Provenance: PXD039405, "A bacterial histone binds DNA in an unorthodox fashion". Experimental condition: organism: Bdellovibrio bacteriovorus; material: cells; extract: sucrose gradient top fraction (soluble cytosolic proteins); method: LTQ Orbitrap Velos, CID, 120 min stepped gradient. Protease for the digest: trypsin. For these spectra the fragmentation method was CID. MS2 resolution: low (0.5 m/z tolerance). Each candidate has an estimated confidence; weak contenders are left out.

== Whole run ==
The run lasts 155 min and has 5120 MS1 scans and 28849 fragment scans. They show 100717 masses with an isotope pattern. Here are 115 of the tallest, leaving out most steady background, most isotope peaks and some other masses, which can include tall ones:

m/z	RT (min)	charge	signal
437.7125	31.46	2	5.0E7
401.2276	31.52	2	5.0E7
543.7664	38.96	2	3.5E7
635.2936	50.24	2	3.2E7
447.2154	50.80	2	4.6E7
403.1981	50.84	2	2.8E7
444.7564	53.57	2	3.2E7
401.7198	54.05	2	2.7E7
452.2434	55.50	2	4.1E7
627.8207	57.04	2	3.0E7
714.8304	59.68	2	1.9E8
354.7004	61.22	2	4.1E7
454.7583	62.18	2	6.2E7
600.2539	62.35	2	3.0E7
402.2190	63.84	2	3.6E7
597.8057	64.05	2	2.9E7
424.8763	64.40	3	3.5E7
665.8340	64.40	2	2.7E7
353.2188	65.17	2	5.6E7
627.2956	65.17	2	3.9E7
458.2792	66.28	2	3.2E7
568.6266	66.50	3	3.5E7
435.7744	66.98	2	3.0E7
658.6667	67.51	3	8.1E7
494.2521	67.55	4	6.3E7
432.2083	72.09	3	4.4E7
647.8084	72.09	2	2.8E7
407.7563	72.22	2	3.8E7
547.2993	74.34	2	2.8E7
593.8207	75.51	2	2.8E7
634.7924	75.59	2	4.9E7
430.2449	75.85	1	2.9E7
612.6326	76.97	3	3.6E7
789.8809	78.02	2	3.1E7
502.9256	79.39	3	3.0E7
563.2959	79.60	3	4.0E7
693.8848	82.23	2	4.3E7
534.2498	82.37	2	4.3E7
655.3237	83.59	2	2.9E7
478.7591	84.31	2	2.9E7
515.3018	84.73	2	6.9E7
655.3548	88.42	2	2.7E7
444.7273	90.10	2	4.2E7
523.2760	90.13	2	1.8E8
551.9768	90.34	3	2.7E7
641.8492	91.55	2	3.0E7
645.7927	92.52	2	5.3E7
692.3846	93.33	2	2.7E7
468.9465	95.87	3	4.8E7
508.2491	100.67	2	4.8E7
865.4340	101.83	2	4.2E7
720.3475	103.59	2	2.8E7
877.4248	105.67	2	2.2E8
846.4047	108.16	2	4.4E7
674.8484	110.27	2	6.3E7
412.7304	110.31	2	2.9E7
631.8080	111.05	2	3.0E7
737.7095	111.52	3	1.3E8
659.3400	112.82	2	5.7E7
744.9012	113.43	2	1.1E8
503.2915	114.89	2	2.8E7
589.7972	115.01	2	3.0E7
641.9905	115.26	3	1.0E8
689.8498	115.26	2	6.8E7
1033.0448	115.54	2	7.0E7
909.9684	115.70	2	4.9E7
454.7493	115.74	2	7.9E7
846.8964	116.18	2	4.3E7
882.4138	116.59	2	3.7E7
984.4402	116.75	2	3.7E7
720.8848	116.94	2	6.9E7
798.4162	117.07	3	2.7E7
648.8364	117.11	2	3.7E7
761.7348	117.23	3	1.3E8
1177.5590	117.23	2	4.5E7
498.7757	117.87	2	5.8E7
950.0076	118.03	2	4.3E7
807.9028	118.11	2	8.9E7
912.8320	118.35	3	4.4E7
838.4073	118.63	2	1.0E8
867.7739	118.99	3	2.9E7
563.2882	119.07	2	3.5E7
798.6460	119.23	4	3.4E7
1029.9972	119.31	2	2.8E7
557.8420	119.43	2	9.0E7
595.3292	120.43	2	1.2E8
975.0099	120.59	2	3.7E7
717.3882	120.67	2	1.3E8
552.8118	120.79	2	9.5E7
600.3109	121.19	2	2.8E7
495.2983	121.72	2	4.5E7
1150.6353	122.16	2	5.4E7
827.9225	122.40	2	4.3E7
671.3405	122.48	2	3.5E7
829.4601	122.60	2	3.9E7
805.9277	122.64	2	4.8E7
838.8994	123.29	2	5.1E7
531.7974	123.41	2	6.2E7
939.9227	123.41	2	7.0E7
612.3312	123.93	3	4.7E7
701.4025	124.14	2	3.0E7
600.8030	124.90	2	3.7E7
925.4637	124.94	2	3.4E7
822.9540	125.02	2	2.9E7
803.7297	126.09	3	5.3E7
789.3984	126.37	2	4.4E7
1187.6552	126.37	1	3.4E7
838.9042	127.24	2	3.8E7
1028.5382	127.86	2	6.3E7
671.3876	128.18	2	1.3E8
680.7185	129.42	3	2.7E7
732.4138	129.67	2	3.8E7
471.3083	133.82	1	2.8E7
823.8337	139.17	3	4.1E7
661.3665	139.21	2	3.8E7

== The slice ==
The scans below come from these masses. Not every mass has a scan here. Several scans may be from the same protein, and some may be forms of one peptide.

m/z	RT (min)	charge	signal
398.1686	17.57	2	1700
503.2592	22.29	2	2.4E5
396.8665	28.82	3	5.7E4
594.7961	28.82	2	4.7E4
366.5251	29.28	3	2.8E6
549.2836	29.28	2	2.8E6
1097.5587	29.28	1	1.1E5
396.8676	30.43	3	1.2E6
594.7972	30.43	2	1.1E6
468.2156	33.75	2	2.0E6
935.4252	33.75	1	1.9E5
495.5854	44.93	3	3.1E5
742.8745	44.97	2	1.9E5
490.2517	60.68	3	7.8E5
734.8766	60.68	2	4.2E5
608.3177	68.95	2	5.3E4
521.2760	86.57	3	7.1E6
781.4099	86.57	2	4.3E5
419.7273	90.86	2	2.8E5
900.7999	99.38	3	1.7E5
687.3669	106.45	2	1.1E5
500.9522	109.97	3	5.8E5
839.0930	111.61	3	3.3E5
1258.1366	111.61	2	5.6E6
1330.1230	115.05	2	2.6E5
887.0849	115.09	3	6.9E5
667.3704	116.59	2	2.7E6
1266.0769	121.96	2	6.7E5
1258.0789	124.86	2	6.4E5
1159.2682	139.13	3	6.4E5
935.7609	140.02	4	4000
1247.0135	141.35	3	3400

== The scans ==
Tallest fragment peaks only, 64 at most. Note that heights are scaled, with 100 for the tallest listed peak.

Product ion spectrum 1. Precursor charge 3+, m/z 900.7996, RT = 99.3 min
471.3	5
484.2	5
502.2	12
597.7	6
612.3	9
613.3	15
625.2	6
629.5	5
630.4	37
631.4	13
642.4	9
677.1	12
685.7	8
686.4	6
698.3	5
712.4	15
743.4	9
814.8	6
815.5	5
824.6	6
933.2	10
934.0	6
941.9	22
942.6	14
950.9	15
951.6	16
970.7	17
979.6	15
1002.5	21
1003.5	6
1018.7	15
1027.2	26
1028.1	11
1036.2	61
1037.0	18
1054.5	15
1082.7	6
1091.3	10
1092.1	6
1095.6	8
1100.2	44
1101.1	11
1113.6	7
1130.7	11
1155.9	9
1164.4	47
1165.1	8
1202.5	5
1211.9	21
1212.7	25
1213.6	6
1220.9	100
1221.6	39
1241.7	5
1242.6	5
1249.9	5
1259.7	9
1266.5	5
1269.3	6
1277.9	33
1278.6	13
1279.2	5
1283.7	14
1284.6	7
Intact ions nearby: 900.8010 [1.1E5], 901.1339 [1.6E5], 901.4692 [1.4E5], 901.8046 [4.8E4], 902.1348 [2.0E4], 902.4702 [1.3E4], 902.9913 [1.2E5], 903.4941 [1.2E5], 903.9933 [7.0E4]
Candidate sequences:
  K[Carbamidomethyl]VADLNNEISAASAEQTTGIQQINK	0.65
  KVAD[Carbamidomethyl]LNNEISAASAEQTTGIQQINK	0.05
  something else	0.30
Same sequence; the site is what is uncertain.
Source protein: Chemotaxis protein (Bd0663, Q6MQ24), if the peptide is right
Peak identities under the best match:
mz,ion
471.3,b4
484.2,y4-H2O
502.2,y4
612.3,y5-H2O
613.3,y5-NH3
630.4,y5
631.4,y5 isotope
642.4,b12++
677.1,b13-H2O++
698.3,b6
712.4,b14-H2O++
743.4,y6
950.9,b18++
979.6,b19++
1002.5,y9
1003.5,y9 isotope
1027.2,b20-H2O++
1036.2,b20++
1054.5,b9
1091.3,b21-H2O++
1100.2,b21++
1130.7,y10
1164.4,b22++
1212.7,b11
1213.6,b11 isotope
1220.9,b23++
1241.7,y11-H2O
1242.6,y11-H2O isotope
1259.7,y11
1277.9,b24++
1283.7,b12
1284.6,b12 isotope

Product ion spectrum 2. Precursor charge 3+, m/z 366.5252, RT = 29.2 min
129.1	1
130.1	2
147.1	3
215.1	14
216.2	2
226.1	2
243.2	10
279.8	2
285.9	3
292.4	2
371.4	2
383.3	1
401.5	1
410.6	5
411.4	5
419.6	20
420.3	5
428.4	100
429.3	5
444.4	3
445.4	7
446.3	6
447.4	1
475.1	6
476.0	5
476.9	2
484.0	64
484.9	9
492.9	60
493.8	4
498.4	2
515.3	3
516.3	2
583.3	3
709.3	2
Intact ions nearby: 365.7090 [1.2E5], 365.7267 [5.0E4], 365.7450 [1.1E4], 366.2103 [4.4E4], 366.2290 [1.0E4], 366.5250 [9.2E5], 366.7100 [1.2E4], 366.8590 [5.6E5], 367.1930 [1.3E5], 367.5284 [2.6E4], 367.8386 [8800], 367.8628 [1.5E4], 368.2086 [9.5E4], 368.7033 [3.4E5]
Candidate sequences:
  IENGTHIADK	0.99
Source protein: Chemotaxis protein (Bd0663, Q6MQ24)
Peak identities:
mz,ion
147.1,y1
215.1,a2
243.2,b2
419.6,y8-H2O++ or y8-NH3++
428.4,y8++
484.0,y9-H2O++
492.9,y9++
515.3,b5
583.3,y5

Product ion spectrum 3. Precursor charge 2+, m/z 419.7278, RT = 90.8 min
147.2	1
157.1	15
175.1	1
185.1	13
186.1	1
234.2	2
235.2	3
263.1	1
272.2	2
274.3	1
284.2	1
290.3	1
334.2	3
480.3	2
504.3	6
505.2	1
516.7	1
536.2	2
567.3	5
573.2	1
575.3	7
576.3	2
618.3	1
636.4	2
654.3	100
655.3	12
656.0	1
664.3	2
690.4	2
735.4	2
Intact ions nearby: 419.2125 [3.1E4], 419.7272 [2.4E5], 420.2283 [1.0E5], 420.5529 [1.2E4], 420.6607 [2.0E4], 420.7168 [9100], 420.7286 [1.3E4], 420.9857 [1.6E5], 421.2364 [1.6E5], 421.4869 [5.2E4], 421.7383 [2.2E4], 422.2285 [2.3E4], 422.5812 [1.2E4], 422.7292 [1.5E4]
Candidate sequences:
  AISSWFK	0.75
  something else	0.25
Source protein: Chemotaxis protein (Bd0663, Q6MQ24), if the peptide is right
Peak identities:
mz,ion
157.1,a2
185.1,b2
480.3,y3
567.3,y4
636.4,y5-H2O
654.3,y5
655.3,y5 isotope
664.3,a6

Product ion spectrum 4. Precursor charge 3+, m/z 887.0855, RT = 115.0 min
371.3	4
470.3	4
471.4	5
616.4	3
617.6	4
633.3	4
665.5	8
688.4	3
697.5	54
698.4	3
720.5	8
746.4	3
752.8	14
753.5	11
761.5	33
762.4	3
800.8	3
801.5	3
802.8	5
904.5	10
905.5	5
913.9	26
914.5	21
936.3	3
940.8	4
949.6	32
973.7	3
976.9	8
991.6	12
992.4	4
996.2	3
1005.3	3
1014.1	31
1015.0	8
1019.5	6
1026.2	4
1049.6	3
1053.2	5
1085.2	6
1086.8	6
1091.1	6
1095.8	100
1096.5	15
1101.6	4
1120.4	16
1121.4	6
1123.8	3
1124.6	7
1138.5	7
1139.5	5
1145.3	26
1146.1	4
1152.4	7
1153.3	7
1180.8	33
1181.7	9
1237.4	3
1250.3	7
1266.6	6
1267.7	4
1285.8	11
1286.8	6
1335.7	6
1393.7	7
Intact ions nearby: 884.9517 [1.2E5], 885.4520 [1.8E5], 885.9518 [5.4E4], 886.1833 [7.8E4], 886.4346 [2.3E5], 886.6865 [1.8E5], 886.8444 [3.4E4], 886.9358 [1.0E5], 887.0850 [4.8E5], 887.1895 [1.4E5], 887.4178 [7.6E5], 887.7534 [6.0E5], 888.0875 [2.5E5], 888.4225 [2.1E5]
Candidate sequences:
  DAIAVYEAASFQPGEAEM[Oxidation]YEPARK	0.99
Source protein: Chemotaxis protein (Bd0663, Q6MQ24)
Peak identities:
mz,ion
371.3,b4
470.3,b5
471.4,y4
633.3,b6
697.5,y12++
752.8,y13-H2O++ or y13-NH3++
761.5,y13++
904.5,b9
905.5,b9 isotope
913.9,y16++
949.6,y17++
991.6,b10
992.4,b10 isotope
1014.1,y18++
1095.8,y19++
1120.4,b11-H2O
1121.4,b11-H2O isotope
1138.5,b11
1139.5,b11 isotope
1145.3,y20++
1180.8,y21++
1266.6,b12
1267.7,b12 isotope
1393.7,y12

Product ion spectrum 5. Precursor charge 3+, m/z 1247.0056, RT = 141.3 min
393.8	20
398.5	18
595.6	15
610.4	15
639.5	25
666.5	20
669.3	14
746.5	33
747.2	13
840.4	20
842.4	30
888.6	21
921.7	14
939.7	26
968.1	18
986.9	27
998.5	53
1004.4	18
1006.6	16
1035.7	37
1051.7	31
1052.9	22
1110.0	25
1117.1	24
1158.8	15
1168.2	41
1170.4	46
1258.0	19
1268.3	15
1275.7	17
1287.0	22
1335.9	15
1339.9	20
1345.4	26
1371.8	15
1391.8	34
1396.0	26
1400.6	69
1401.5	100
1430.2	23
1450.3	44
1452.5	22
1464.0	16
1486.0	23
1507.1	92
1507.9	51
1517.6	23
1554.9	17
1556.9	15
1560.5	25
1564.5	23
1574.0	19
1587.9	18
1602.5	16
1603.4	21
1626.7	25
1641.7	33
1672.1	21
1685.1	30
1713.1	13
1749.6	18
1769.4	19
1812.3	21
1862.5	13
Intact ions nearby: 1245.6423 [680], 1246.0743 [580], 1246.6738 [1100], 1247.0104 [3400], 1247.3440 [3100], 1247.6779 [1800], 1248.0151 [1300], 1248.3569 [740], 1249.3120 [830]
Candidate sequences:
  KIEEIINVIDDIAFQTNLLALNAAVEAARAGEQ[Deamidated]GK	0.35
  KIEEIINVIDDIAFQTNLLALN[Deamidated]AAVEAARAGEQGK	0.30
  KIEEIINVIDDIAFQTN[Deamidated]LLALNAAVEAARAGEQGK	0.05
  something else	0.30
Same sequence; the site is what is uncertain.
Source protein: Chemotaxis protein (Bd0663, Q6MQ24), if the peptide is right
Peak identities under the best match:
mz,ion
746.5,y7
840.4,b7
888.6,y9
921.7,b8-H2O
939.7,b8
1035.7,b18++
1287.0,y25++
1391.8,y27-H2O++
1396.0,b12
1400.6,y27++
1450.3,y28++
1486.0,y15
1507.1,y29++
1554.9,y30-H2O++
1556.9,y16
1685.1,y32++
1749.6,y33++

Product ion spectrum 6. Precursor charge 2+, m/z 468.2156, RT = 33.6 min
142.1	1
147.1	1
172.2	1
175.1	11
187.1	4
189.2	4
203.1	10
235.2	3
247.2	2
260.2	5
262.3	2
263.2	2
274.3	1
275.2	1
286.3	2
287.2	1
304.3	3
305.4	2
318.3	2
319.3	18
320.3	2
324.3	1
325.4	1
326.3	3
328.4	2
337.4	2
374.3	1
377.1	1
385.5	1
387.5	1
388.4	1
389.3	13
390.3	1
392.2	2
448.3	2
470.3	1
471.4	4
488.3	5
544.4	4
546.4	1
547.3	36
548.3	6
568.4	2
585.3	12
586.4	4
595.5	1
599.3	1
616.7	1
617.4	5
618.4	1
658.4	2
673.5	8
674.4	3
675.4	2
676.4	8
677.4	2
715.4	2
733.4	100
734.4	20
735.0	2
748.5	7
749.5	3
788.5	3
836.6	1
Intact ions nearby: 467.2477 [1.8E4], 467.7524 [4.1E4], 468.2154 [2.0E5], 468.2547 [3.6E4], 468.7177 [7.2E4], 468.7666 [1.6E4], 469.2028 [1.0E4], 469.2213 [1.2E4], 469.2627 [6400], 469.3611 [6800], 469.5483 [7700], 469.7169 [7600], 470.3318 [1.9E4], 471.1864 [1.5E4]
Candidate sequences:
  AMGEVEGSR	0.99
Source protein: Chemotaxis protein (Bd0663, Q6MQ24)
Peak identities:
mz,ion
175.1,a2 or y1
203.1,b2
260.2,b3
319.3,y3
389.3,b4
390.3,b4 isotope
448.3,y4
488.3,b5
547.3,y5
548.3,y5 isotope
617.4,b6
618.4,b6 isotope
674.4,b7
675.4,b7 isotope
676.4,y6
677.4,y6 isotope
715.4,y7-H2O
733.4,y7
734.4,y7 isotope

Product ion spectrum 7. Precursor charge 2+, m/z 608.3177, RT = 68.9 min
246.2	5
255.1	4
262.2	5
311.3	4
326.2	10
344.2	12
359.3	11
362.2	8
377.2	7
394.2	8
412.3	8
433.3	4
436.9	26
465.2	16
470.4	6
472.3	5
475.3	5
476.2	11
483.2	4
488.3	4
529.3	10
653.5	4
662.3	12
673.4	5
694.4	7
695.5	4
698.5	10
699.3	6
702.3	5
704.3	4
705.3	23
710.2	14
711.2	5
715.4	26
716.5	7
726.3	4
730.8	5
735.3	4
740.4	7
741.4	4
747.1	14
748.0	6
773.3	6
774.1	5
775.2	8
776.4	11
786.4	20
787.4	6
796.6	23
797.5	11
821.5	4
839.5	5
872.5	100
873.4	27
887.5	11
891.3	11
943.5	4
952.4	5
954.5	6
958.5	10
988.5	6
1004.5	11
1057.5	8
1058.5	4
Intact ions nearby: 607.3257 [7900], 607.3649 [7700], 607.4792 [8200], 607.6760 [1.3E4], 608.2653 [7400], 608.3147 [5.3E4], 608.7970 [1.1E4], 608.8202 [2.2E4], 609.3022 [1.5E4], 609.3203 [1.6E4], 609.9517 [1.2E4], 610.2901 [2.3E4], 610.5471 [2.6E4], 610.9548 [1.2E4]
Candidate sequences:
  ASGGAPLSVVDDK	0.99
Source protein: Uncharacterized protein (Bd0243, Q6MR56)
Peak identities:
mz,ion
255.1,b4-H2O
262.2,y2
326.2,b5-H2O
344.2,b5
377.2,y3
436.9,y8++
472.3,y9++
476.2,y4
529.3,y11++
662.3,y6
740.4,b9
741.4,b9 isotope
821.5,b10-H2O
839.5,b10
872.5,y8
873.4,y8 isotope
943.5,y9
954.5,b11
1057.5,y11
1058.5,y11 isotope

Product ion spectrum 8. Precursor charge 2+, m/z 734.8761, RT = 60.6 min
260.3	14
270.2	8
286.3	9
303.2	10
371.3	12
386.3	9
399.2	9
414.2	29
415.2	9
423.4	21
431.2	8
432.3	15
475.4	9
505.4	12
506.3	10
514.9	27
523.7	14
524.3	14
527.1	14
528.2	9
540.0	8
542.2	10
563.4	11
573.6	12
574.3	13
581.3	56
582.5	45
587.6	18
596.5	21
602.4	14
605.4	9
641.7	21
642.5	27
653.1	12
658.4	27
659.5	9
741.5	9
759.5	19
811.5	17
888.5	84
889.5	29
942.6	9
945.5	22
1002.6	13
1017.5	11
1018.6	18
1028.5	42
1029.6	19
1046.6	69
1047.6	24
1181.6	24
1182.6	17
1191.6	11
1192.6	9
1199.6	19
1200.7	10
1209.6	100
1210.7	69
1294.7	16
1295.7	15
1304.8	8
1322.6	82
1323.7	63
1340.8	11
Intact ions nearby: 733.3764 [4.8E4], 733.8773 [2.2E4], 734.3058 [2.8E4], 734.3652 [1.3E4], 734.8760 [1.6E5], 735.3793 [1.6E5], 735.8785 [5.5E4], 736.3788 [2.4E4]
Candidate sequences:
  LREQMTEGTYLK	0.99
Source protein: Chemotaxis protein (Bd0663, Q6MQ24)
Peak identities:
mz,ion
260.3,y2
270.2,b2
371.3,a3
399.2,b3
423.4,y3
524.3,y4
563.4,y5-H2O
581.3,y5
658.4,b5
659.5,b5 isotope
741.5,b6-H2O
759.5,b6
811.5,y7
888.5,b7
889.5,b7 isotope
942.6,y8
945.5,b8
1018.6,a9
1028.5,b9-H2O
1046.6,b9
1047.6,b9 isotope
1181.6,y10-H2O or a10
1191.6,b10-H2O
1199.6,y10
1200.7,y10 isotope
1209.6,b10
1210.7,b10 isotope
1294.7,a11
1304.8,b11-H2O
1322.6,b11
1323.7,b11 isotope

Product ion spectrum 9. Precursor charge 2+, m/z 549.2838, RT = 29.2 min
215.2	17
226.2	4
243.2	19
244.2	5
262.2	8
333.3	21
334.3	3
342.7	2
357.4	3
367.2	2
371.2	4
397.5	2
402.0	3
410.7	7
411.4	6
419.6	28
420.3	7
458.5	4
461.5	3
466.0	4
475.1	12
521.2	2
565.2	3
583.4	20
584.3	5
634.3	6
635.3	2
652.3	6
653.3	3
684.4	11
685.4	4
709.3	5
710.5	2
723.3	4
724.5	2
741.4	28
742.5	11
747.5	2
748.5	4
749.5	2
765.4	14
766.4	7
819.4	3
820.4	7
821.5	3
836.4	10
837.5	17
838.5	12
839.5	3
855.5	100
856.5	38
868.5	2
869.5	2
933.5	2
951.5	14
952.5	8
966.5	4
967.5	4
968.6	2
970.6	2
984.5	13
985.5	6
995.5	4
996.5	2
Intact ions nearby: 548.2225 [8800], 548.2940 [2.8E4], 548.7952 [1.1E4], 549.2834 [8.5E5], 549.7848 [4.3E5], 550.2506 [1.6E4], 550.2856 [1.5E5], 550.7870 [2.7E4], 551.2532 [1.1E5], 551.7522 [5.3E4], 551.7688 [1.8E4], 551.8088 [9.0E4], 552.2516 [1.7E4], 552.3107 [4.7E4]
Candidate sequences:
  IENGTHIADK	0.99
Source protein: Chemotaxis protein (Bd0663, Q6MQ24)
Peak identities:
mz,ion
215.2,a2
243.2,b2
262.2,y2
333.3,y3
357.4,b3
371.2,y7++
565.2,y5-H2O
583.4,y5
584.3,y5 isotope
634.3,b6-H2O
652.3,b6
653.3,b6 isotope
684.4,y6
685.4,y6 isotope
741.4,y7
742.5,y7 isotope
747.5,b7-H2O
748.5,b7-NH3
749.5,b7-NH3 isotope
765.4,b7
766.4,b7 isotope
819.4,b8-NH3
836.4,b8
837.5,y8-H2O
855.5,y8
856.5,y8 isotope
933.5,b9-H2O
951.5,b9
952.5,b9 isotope
966.5,y9-H2O
967.5,y9-NH3
968.6,y9-NH3 isotope
984.5,y9
985.5,y9 isotope

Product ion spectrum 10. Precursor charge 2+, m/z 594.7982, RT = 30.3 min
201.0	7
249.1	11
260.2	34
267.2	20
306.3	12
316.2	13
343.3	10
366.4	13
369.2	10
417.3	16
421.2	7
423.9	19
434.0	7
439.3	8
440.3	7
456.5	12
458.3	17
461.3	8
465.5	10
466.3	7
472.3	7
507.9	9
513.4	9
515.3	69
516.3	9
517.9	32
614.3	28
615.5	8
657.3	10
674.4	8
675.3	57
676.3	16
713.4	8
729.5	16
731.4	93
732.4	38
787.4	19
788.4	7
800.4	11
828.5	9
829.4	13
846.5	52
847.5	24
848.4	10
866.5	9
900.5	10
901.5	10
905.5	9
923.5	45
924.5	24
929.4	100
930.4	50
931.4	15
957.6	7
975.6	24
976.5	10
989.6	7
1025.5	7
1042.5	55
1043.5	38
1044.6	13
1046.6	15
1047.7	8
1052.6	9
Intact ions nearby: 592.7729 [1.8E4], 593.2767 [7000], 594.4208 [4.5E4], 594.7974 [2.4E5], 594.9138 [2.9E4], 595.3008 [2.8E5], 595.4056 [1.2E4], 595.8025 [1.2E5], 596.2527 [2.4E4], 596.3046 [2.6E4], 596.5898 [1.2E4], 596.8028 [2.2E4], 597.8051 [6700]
Candidate sequences:
  AAAEDGEREIK	0.99
Source protein: Chemotaxis protein (Bd0663, Q6MQ24)
Peak identities:
mz,ion
260.2,y2
343.3,b4
366.4,y6++
423.9,y7++
458.3,b5
515.3,b6
516.3,b6 isotope
674.4,y5
713.4,y6-H2O
731.4,y6
732.4,y6 isotope
800.4,b8
828.5,y7-H2O
829.4,y7-NH3
846.5,y7
847.5,y7 isotope
929.4,b9
930.4,b9 isotope
957.6,y8-H2O
975.6,y8
976.5,y8 isotope
1025.5,b10-NH3
1042.5,b10
1043.5,b10 isotope
1046.6,y9
1047.7,y9 isotope

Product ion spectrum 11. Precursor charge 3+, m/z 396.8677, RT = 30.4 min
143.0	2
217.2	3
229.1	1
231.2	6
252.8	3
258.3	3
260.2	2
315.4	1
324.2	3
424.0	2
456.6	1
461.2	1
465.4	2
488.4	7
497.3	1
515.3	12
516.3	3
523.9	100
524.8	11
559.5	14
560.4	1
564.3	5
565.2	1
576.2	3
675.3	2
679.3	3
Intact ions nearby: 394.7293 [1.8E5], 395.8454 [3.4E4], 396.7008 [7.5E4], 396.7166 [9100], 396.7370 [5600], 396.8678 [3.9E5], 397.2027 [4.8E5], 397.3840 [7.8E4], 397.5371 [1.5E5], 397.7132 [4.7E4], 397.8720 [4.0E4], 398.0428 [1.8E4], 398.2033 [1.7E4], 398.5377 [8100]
The same neutral mass as scan 10, at another charge and at about the same time. Shared peaks include that scan's b6, y2 and y7++.
Candidate sequences:
  AAAEDGEREIK	0.99
Source protein: Chemotaxis protein (Bd0663, Q6MQ24)
Peak identities:
mz,ion
143.0,b2
258.3,b6++
260.2,y2
424.0,y7++
465.4,b9++
488.4,y8++
515.3,b6
516.3,b6 isotope
523.9,y9++
559.5,y10++

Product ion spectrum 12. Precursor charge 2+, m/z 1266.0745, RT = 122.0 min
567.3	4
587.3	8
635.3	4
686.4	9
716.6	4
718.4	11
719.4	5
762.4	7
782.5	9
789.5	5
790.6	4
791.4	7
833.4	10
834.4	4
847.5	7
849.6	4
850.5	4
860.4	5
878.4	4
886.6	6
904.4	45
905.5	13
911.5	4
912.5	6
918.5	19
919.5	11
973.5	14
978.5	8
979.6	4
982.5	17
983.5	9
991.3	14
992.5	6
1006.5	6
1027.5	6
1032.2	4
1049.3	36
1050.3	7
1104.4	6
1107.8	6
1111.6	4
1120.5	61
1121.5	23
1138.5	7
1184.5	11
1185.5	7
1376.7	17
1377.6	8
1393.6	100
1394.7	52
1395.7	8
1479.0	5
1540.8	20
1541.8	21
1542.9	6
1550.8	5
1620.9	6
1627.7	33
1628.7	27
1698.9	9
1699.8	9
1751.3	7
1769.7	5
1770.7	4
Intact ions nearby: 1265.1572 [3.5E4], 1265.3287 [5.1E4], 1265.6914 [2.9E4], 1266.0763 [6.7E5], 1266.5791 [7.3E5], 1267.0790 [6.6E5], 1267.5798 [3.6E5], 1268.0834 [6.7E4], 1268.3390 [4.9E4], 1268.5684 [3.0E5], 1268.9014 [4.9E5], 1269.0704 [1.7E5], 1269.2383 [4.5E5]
Against scan 4, the neutral mass is about 128.10 Da lighter. The peaks in common include scan 4's b9, b10 and b11.
Candidate sequences:
  DAIAVYEAASFQPGEAEM[Oxidation]YEPAR	0.85
  something else	0.15
Source protein: Chemotaxis protein (Bd0663, Q6MQ24)
Peak identities:
mz,ion
635.3,y5
762.4,b7
782.5,y6
833.4,b8
834.4,b8 isotope
886.6,b9-H2O
904.4,b9
905.5,b9 isotope
911.5,y7
973.5,b10-H2O
982.5,y8
983.5,y8 isotope
991.3,b10
992.5,b10 isotope
1111.6,y9
1120.5,b11-H2O
1121.5,b11-H2O isotope
1138.5,b11
1376.7,y12-NH3
1377.6,y12-NH3 isotope
1393.6,y12
1394.7,y12 isotope
1540.8,y13
1541.8,y13 isotope
1620.9,b16
1627.7,y14
1628.7,y14 isotope
1698.9,y15
1699.8,y15 isotope
1769.7,y16
1770.7,y16 isotope

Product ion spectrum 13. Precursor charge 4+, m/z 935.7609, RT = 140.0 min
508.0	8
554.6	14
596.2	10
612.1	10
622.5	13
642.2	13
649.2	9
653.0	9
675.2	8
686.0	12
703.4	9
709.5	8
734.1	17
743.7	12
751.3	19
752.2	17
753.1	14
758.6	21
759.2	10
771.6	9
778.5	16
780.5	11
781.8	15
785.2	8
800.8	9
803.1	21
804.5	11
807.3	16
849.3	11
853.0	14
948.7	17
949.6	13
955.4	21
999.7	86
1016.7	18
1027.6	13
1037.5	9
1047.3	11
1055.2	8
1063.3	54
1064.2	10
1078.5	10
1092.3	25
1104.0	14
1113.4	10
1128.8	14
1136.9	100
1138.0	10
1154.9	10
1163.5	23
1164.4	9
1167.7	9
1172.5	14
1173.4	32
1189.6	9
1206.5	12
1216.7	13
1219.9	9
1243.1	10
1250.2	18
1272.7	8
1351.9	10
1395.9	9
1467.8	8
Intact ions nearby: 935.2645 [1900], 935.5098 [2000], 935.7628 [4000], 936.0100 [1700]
Candidate sequences:
  KIEEIINVIDDIAFQTNLLALNAAVEAARAGEQGK picked at isotope +2	0.45
  KIEEIINVIDDIAFQTN[Deamidated]LLALNAAVEAARAGEQGK picked at isotope +1	0.30
  KIEEIINVIDDIAFQTNLLALN[Deamidated]AAVEAARAGEQGK picked at isotope +1	0.10
  something else	0.15
Either deamidation, or the instrument picked a heavier isotope.
Source protein: Chemotaxis protein (Bd0663, Q6MQ24)
Peak identities under the best match:
mz,ion
596.2,b5-NH3
709.5,b6-NH3 or y21+++
734.1,b13++
778.5,y16++
948.7,y19++
1063.3,y21++
1092.3,b19++
1136.9,y22++
1167.7,b10
1395.9,b12
1467.8,y15-NH3

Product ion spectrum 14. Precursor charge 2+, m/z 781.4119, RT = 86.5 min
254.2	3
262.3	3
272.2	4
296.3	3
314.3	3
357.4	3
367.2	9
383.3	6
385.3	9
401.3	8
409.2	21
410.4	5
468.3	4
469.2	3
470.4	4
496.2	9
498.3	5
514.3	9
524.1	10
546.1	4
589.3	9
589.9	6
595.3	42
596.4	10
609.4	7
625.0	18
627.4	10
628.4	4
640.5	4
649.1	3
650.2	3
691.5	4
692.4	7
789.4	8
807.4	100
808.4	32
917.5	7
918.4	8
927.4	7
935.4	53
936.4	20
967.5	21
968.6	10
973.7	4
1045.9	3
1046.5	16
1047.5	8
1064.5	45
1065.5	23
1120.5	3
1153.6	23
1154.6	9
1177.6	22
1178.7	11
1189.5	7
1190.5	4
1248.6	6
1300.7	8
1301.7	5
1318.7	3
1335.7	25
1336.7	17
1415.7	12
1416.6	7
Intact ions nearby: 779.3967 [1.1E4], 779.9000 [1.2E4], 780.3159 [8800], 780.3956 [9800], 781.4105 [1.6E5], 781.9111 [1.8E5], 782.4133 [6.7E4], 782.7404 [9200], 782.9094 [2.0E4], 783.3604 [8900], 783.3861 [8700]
Candidate sequences:
  LISALEKPDADFDK	0.99
Source protein: Chemotaxis protein (Bd0663, Q6MQ24)
Peak identities:
mz,ion
262.3,y2
296.3,b3-H2O
314.3,b3
357.4,a4
367.2,b4-H2O
385.3,b4
409.2,y3
410.4,y3 isotope
468.3,y8++
470.4,a5
498.3,b5
589.3,y10++
595.3,y5
596.4,y5 isotope
609.4,b6-H2O
625.0,y11++
627.4,b6
628.4,b6 isotope
692.4,y6-H2O
789.4,y7-H2O
807.4,y7
808.4,y7 isotope
917.5,y8-H2O
918.4,y8-NH3
935.4,y8
936.4,y8 isotope
967.5,b9
968.6,b9 isotope
1046.5,y9-H2O
1064.5,y9
1065.5,y9 isotope
1153.6,b11
1154.6,b11 isotope
1177.6,y10
1178.7,y10 isotope
1248.6,y11
1300.7,b12
1301.7,b12 isotope
1318.7,y12-NH3
1335.7,y12
1336.7,y12 isotope
1415.7,b13
1416.6,b13 isotope

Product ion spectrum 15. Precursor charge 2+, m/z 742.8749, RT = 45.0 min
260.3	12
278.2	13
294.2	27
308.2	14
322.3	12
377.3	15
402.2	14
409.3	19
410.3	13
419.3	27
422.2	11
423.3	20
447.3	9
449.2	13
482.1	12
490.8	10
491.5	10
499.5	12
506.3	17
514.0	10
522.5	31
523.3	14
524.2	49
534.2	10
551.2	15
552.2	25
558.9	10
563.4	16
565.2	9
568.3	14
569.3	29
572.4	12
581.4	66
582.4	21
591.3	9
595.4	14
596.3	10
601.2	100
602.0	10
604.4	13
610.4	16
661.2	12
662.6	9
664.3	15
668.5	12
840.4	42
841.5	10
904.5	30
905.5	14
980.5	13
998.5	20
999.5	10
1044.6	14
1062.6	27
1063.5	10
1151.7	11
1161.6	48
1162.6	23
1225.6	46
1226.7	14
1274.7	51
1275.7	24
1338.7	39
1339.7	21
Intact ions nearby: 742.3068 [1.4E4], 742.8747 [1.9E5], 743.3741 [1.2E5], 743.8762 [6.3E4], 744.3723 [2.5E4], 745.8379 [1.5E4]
Compared with scan 8, the neutral mass is about 16.00 Da heavier. The peaks in common include that scan's y2, y3, y4 and y5. Shifted by that mass: scan 8's b7 to 904.5, b9 to 1062.6, b10 to 1225.6, b11 to 1338.7.
Candidate sequences:
  LREQM[Oxidation]TEGTYLK	0.90
Source protein: Chemotaxis protein (Bd0663, Q6MQ24)
Peak identities:
mz,ion
260.3,y2
423.3,y3
524.2,y4
581.4,y5
582.4,y5 isotope
904.5,b7
905.5,b7 isotope
1044.6,b9-H2O
1062.6,b9
1063.5,b9 isotope
1225.6,b10
1226.7,b10 isotope
1338.7,b11
1339.7,b11 isotope

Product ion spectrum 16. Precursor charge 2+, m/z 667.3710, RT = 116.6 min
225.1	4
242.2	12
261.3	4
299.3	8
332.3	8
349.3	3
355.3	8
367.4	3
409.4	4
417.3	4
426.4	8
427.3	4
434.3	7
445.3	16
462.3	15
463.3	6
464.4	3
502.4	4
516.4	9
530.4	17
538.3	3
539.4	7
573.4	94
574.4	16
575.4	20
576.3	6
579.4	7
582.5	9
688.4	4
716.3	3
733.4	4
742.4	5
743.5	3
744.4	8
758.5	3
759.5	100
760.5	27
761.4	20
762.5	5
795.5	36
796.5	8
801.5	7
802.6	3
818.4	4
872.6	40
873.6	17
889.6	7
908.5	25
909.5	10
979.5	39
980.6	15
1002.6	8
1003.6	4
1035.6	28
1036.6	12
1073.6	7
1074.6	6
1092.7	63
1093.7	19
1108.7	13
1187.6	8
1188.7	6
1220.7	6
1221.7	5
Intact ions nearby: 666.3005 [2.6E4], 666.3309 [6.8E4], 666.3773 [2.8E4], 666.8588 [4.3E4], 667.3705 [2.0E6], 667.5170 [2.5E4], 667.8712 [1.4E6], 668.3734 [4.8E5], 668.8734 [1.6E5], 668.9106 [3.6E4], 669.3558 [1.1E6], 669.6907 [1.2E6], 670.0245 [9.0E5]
Candidate sequences:
  IGQYLWGALANK	0.95
  IQGYLWGALANK	0.05
These differ by one swap of neighbours.
Source protein: Chemotaxis protein (Bd0663, Q6MQ24)
Peak identities under the best match:
mz,ion
261.3,y2
299.3,b3
332.3,y3
434.3,a4
445.3,y4
462.3,b4
463.3,b4 isotope
516.4,y5
573.4,y6
574.4,y6 isotope
575.4,b5
576.3,b5 isotope
582.5,y10++
742.4,y7-NH3
744.4,b6-NH3
759.5,y7
760.5,y7 isotope
801.5,b7-NH3
802.6,b7-NH3 isotope
818.4,b7
872.6,y8
873.6,y8 isotope
889.6,b8
1002.6,b9
1003.6,b9 isotope
1035.6,y9
1036.6,y9 isotope
1073.6,b10
1074.6,b10 isotope
1187.6,b11
1188.7,b11 isotope
1220.7,y11
1221.7,y11 isotope

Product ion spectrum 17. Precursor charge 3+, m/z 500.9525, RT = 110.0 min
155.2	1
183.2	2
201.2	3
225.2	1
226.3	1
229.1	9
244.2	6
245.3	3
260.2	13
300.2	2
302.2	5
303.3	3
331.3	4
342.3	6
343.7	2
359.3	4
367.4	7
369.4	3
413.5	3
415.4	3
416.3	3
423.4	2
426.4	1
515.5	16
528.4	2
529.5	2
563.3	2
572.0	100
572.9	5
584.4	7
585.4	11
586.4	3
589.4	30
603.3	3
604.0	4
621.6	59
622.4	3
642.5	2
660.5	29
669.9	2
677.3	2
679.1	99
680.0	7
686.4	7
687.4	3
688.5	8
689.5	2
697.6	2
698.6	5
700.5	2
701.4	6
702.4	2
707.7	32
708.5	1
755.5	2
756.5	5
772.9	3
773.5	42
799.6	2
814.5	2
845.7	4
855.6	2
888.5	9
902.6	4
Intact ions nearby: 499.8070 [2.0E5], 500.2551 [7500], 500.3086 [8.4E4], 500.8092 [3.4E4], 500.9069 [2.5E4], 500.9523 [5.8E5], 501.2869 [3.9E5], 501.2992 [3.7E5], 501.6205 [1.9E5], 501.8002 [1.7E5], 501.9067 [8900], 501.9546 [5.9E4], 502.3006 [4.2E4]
Candidate sequences:
  SGDVLNNIVNSIKK	0.99
Source protein: Chemotaxis protein (Bd0663, Q6MQ24)
Peak identities:
mz,ion
260.2,b3
359.3,b4
515.5,y9++
572.0,y10++
589.4,y5
621.6,y11++
679.1,y12++
688.5,y6
689.5,y6 isotope
707.7,y13++

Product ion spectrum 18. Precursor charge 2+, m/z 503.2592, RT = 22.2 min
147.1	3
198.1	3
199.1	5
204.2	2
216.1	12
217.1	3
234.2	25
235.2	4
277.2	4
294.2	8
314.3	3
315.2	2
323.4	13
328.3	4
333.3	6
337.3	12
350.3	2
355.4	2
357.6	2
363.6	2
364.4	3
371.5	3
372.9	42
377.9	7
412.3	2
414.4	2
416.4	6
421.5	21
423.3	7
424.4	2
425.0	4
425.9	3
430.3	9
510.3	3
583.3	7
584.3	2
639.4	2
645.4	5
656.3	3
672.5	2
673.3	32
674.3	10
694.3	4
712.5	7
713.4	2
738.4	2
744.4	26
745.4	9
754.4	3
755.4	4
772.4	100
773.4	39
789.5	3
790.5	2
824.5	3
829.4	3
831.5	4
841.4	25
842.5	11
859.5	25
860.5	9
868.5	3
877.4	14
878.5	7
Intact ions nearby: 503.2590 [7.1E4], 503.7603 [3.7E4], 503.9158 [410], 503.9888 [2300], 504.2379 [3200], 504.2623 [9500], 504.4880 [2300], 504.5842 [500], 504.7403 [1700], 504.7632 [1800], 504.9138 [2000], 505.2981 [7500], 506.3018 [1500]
Candidate sequences:
  HRESYVSK	0.99
Source protein: Chemotaxis protein (Bd0663, Q6MQ24)
Peak identities:
mz,ion
147.1,y1
216.1,y2-H2O
234.2,y2
277.2,b2-NH3
294.2,b2
333.3,y3
337.3,b5++
423.3,b3
424.4,b3 isotope
430.3,b7++
510.3,b4
583.3,y5
584.3,y5 isotope
656.3,b5-NH3
673.3,b5
674.3,b5 isotope
694.3,y6-H2O
712.5,y6
713.4,y6 isotope
744.4,a6
754.4,b6-H2O
755.4,b6-NH3
772.4,b6
773.4,b6 isotope
841.4,b7-H2O
859.5,b7
860.5,b7 isotope
868.5,y7

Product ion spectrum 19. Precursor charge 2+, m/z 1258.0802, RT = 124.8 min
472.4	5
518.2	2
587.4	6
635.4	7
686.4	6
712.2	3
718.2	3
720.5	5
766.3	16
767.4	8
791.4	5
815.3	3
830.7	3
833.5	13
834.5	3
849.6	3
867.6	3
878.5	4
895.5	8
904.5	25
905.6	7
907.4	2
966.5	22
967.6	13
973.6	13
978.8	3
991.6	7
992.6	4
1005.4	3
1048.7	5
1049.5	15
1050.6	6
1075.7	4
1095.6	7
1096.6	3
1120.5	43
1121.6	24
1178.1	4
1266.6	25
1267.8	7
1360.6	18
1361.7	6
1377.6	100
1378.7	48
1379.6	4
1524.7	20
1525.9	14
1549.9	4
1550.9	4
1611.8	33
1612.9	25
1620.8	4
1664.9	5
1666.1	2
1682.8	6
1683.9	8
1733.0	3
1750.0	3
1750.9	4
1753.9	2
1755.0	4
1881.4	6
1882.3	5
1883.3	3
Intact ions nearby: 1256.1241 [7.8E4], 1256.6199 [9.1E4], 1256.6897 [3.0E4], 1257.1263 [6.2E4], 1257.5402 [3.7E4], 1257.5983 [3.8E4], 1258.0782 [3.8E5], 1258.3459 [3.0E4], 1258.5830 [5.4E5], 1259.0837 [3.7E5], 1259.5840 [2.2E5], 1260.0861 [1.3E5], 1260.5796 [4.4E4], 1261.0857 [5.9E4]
Compared with scan 12, the neutral mass is about 15.99 Da lighter. Recurring here: that scan's b8, b9, b10, b16 and y5. Moved by the same mass: that scan's y6 to 766.3, y7 to 895.5, y8 to 966.5, y9 to 1095.6, y12 to 1377.6.
Candidate sequences:
  DAIAVYEAASFQPGEAEMYEPAR	0.99
Source protein: Chemotaxis protein (Bd0663, Q6MQ24)
Peak identities:
mz,ion
472.4,y4
635.4,y5
766.3,y6
767.4,y6 isotope
815.3,b8-H2O
833.5,b8
834.5,b8 isotope
895.5,y7
904.5,b9
905.6,b9 isotope
966.5,y8
967.6,y8 isotope
973.6,b10-H2O
991.6,b10
992.6,b10 isotope
1095.6,y9
1096.6,y9 isotope
1120.5,b11-H2O
1121.6,b11-H2O isotope
1266.6,b12
1267.8,b12 isotope
1360.6,y12-NH3
1361.7,y12-NH3 isotope
1377.6,y12
1378.7,y12 isotope
1524.7,y13
1525.9,y13 isotope
1611.8,y14
1612.9,y14 isotope
1620.8,b16
1664.9,y15-H2O
1682.8,y15
1750.0,b17
1750.9,b17 isotope
1753.9,y16

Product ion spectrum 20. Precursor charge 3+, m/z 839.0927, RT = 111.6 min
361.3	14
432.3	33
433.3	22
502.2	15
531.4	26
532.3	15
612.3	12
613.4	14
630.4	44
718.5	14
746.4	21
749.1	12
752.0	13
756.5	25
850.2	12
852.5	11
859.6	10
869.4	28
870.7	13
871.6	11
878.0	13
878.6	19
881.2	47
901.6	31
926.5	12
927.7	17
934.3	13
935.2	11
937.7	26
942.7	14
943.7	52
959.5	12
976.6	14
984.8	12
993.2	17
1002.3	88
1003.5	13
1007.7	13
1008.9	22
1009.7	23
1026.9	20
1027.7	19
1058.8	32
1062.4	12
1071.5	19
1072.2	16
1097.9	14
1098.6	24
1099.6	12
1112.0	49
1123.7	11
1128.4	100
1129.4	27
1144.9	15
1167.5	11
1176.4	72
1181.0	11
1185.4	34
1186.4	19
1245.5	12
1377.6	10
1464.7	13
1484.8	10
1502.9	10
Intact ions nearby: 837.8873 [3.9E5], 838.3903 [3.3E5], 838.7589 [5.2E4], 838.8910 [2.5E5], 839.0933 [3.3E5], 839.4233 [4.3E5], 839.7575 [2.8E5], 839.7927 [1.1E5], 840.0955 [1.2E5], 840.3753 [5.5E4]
Candidate sequences:
  VADLNNEISAASAEQTTGIQQINK	0.90
Source protein: Chemotaxis protein (Bd0663, Q6MQ24)
Peak identities:
mz,ion
502.2,y4 or y9++
613.4,y5-NH3
630.4,y5
756.5,b7
852.5,b8-NH3
869.4,b8
878.0,b18-H2O++
901.6,y8
943.7,b19++
1002.3,y19++
1007.7,b20++
1058.8,y20++
1071.5,b21++
1098.6,b11
1099.6,b11 isotope
1128.4,b22++
1176.4,b23-H2O++
1185.4,b23++

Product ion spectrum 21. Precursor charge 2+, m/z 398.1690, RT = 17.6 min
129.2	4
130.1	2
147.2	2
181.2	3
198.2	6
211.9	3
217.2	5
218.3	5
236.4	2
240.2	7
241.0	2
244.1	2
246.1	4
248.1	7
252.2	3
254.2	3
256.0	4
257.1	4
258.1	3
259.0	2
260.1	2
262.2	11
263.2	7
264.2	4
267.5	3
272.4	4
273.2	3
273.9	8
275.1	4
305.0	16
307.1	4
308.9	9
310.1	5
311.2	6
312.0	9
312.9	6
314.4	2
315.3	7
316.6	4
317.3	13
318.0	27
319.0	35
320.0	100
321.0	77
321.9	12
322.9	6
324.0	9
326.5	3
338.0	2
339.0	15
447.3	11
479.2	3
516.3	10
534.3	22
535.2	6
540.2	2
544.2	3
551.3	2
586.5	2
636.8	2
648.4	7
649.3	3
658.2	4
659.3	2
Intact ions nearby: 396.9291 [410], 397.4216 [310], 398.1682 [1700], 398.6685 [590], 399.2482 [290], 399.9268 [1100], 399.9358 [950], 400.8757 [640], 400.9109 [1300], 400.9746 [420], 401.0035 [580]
Candidate sequences:
  M[Oxidation]NSDNAK	0.98
Source protein: Chemotaxis protein (Bd0663, Q6MQ24)
Peak identities:
mz,ion
147.2,y1
218.3,y2
244.1,b2-H2O
262.2,b2
447.3,y4
516.3,y5-H2O
534.3,y5
535.2,y5 isotope
648.4,y6

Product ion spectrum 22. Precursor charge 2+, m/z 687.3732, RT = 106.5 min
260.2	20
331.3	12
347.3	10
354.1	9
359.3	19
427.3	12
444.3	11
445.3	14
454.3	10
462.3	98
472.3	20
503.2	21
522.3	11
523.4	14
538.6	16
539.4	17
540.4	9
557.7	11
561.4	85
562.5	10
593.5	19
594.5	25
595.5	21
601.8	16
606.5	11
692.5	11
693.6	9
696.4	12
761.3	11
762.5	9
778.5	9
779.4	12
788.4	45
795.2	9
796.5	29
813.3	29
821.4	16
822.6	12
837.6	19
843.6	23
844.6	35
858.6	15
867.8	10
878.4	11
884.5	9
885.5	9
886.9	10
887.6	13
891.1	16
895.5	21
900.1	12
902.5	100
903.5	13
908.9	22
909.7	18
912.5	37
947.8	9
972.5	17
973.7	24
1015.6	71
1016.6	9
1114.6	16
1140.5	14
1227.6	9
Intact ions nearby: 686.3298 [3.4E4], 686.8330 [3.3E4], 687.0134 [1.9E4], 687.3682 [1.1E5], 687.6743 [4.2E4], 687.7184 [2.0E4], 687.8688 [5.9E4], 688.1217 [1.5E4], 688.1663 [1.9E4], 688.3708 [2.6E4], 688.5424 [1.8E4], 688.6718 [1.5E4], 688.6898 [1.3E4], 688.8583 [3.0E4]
Compared with scan 17, the neutral mass is about 127.10 Da lighter. Shared peaks include that scan's b4. Moved by the same mass: scan 17's y5 to 462.3 (y4 here), y6 to 561.4 (y5 here).
Candidate sequences:
  SGDVLNNIVN[Deamidated]SIK	0.95
Source protein: Chemotaxis protein (Bd0663, Q6MQ24)
Peak identities:
mz,ion
260.2,y2
331.3,a4
347.3,y3
359.3,b4
444.3,a5 or y4-H2O
445.3,y4-NH3
454.3,b5-H2O
462.3,y4
472.3,b5
561.4,y5
562.5,y5 isotope
788.4,y7
796.5,b8-NH3
813.3,b8
884.5,y8-H2O or a9
895.5,b9-NH3
902.5,y8
903.5,y8 isotope
912.5,b9
1015.6,y9
1016.6,y9 isotope
1114.6,b11 or y10
1227.6,b12

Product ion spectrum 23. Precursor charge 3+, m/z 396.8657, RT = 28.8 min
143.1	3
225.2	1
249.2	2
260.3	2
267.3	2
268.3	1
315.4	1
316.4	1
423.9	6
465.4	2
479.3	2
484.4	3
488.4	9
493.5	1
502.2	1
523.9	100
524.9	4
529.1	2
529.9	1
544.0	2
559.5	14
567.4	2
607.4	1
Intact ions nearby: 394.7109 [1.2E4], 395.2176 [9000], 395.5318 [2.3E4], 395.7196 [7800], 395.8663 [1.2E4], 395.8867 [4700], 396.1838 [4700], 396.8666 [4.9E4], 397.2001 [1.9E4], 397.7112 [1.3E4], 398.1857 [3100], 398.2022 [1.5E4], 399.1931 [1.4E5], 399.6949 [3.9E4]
Same precursor as scan 11, but 2 min earlier. Recurring here: scan 11's b2, y7++, y8++, y9++ and y10++.
Candidate sequences:
  AAAEDGEREIK	0.99
Source protein: Chemotaxis protein (Bd0663, Q6MQ24)
Peak identities:
mz,ion
143.1,b2
249.2,b6-H2O++
423.9,y7++
488.4,y8++
523.9,y9++
559.5,y10++

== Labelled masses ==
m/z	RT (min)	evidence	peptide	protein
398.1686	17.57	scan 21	M[Oxidation]NSDNAK	Chemotaxis protein (Q6MQ24)
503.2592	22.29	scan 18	HRESYVSK	Chemotaxis protein (Q6MQ24)
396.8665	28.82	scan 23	AAAEDGEREIK	Chemotaxis protein (Q6MQ24)
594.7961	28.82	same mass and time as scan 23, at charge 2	AAAEDGEREIK	Chemotaxis protein (Q6MQ24)
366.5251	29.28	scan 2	IENGTHIADK	Chemotaxis protein (Q6MQ24)
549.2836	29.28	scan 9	IENGTHIADK	Chemotaxis protein (Q6MQ24)
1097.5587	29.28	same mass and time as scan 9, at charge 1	IENGTHIADK	Chemotaxis protein (Q6MQ24)
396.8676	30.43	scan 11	AAAEDGEREIK	Chemotaxis protein (Q6MQ24)
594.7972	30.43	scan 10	AAAEDGEREIK	Chemotaxis protein (Q6MQ24)
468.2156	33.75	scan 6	AMGEVEGSR	Chemotaxis protein (Q6MQ24)
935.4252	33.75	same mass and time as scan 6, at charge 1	AMGEVEGSR	Chemotaxis protein (Q6MQ24)
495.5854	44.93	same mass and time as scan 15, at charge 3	LREQM[Oxidation]TEGTYLK	Chemotaxis protein (Q6MQ24)
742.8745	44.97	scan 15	LREQM[Oxidation]TEGTYLK	Chemotaxis protein (Q6MQ24)
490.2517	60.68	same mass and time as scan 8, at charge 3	LREQMTEGTYLK	Chemotaxis protein (Q6MQ24)
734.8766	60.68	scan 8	LREQMTEGTYLK	Chemotaxis protein (Q6MQ24)
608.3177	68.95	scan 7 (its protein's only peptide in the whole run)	ASGGAPLSVVDDK	Uncharacterized protein (Q6MR56) (rests on one peptide)
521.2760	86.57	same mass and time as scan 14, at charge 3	LISALEKPDADFDK	Chemotaxis protein (Q6MQ24)
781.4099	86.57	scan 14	LISALEKPDADFDK	Chemotaxis protein (Q6MQ24)
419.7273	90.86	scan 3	AISSWFK (uncertain)	Chemotaxis protein (Q6MQ24), if the peptide is right
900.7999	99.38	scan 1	K[Carbamidomethyl]VADLNNEISAASAEQTTGIQQINK (uncertain)	Chemotaxis protein (Q6MQ24), if the peptide is right
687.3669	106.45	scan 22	SGDVLNNIVN[Deamidated]SIK	Chemotaxis protein (Q6MQ24)
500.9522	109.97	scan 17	SGDVLNNIVNSIKK	Chemotaxis protein (Q6MQ24)
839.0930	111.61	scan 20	VADLNNEISAASAEQTTGIQQINK	Chemotaxis protein (Q6MQ24)
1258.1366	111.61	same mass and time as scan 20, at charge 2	VADLNNEISAASAEQTTGIQQINK	Chemotaxis protein (Q6MQ24)
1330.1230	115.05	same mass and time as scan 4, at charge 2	DAIAVYEAASFQPGEAEM[Oxidation]YEPARK	Chemotaxis protein (Q6MQ24)
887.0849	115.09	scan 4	DAIAVYEAASFQPGEAEM[Oxidation]YEPARK	Chemotaxis protein (Q6MQ24)
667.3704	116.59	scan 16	IGQYLWGALANK	Chemotaxis protein (Q6MQ24)
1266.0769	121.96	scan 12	DAIAVYEAASFQPGEAEM[Oxidation]YEPAR	Chemotaxis protein (Q6MQ24)
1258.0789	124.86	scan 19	DAIAVYEAASFQPGEAEMYEPAR	Chemotaxis protein (Q6MQ24)
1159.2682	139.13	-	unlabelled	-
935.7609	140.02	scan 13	KIEEIINVIDDIAFQTNLLALNAAVEAARAGEQGK picked at isotope +2 (uncertain)	Chemotaxis protein (Q6MQ24)
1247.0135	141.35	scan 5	KIEEIINVIDDIAFQTNLLALNAAVEAARAGEQ[Deamidated]GK (only a guess)	Chemotaxis protein (Q6MQ24), if the peptide is right

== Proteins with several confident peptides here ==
- Scans 2, 4, 6, 8, 9, 10, 11, 12, 13, 14, 15, 16, 17, 18, 19, 20, 21, 22 and 23: 14 peptides of Chemotaxis protein (Bd0663, Q6MQ24). These scans cover residues 56-64, 67-78, 83-90, 100-123, 135-160, 279-285, 296-306, 321-355 and 389-436 of its 549 residues. Scans 1, 3 and 5 may belong here too.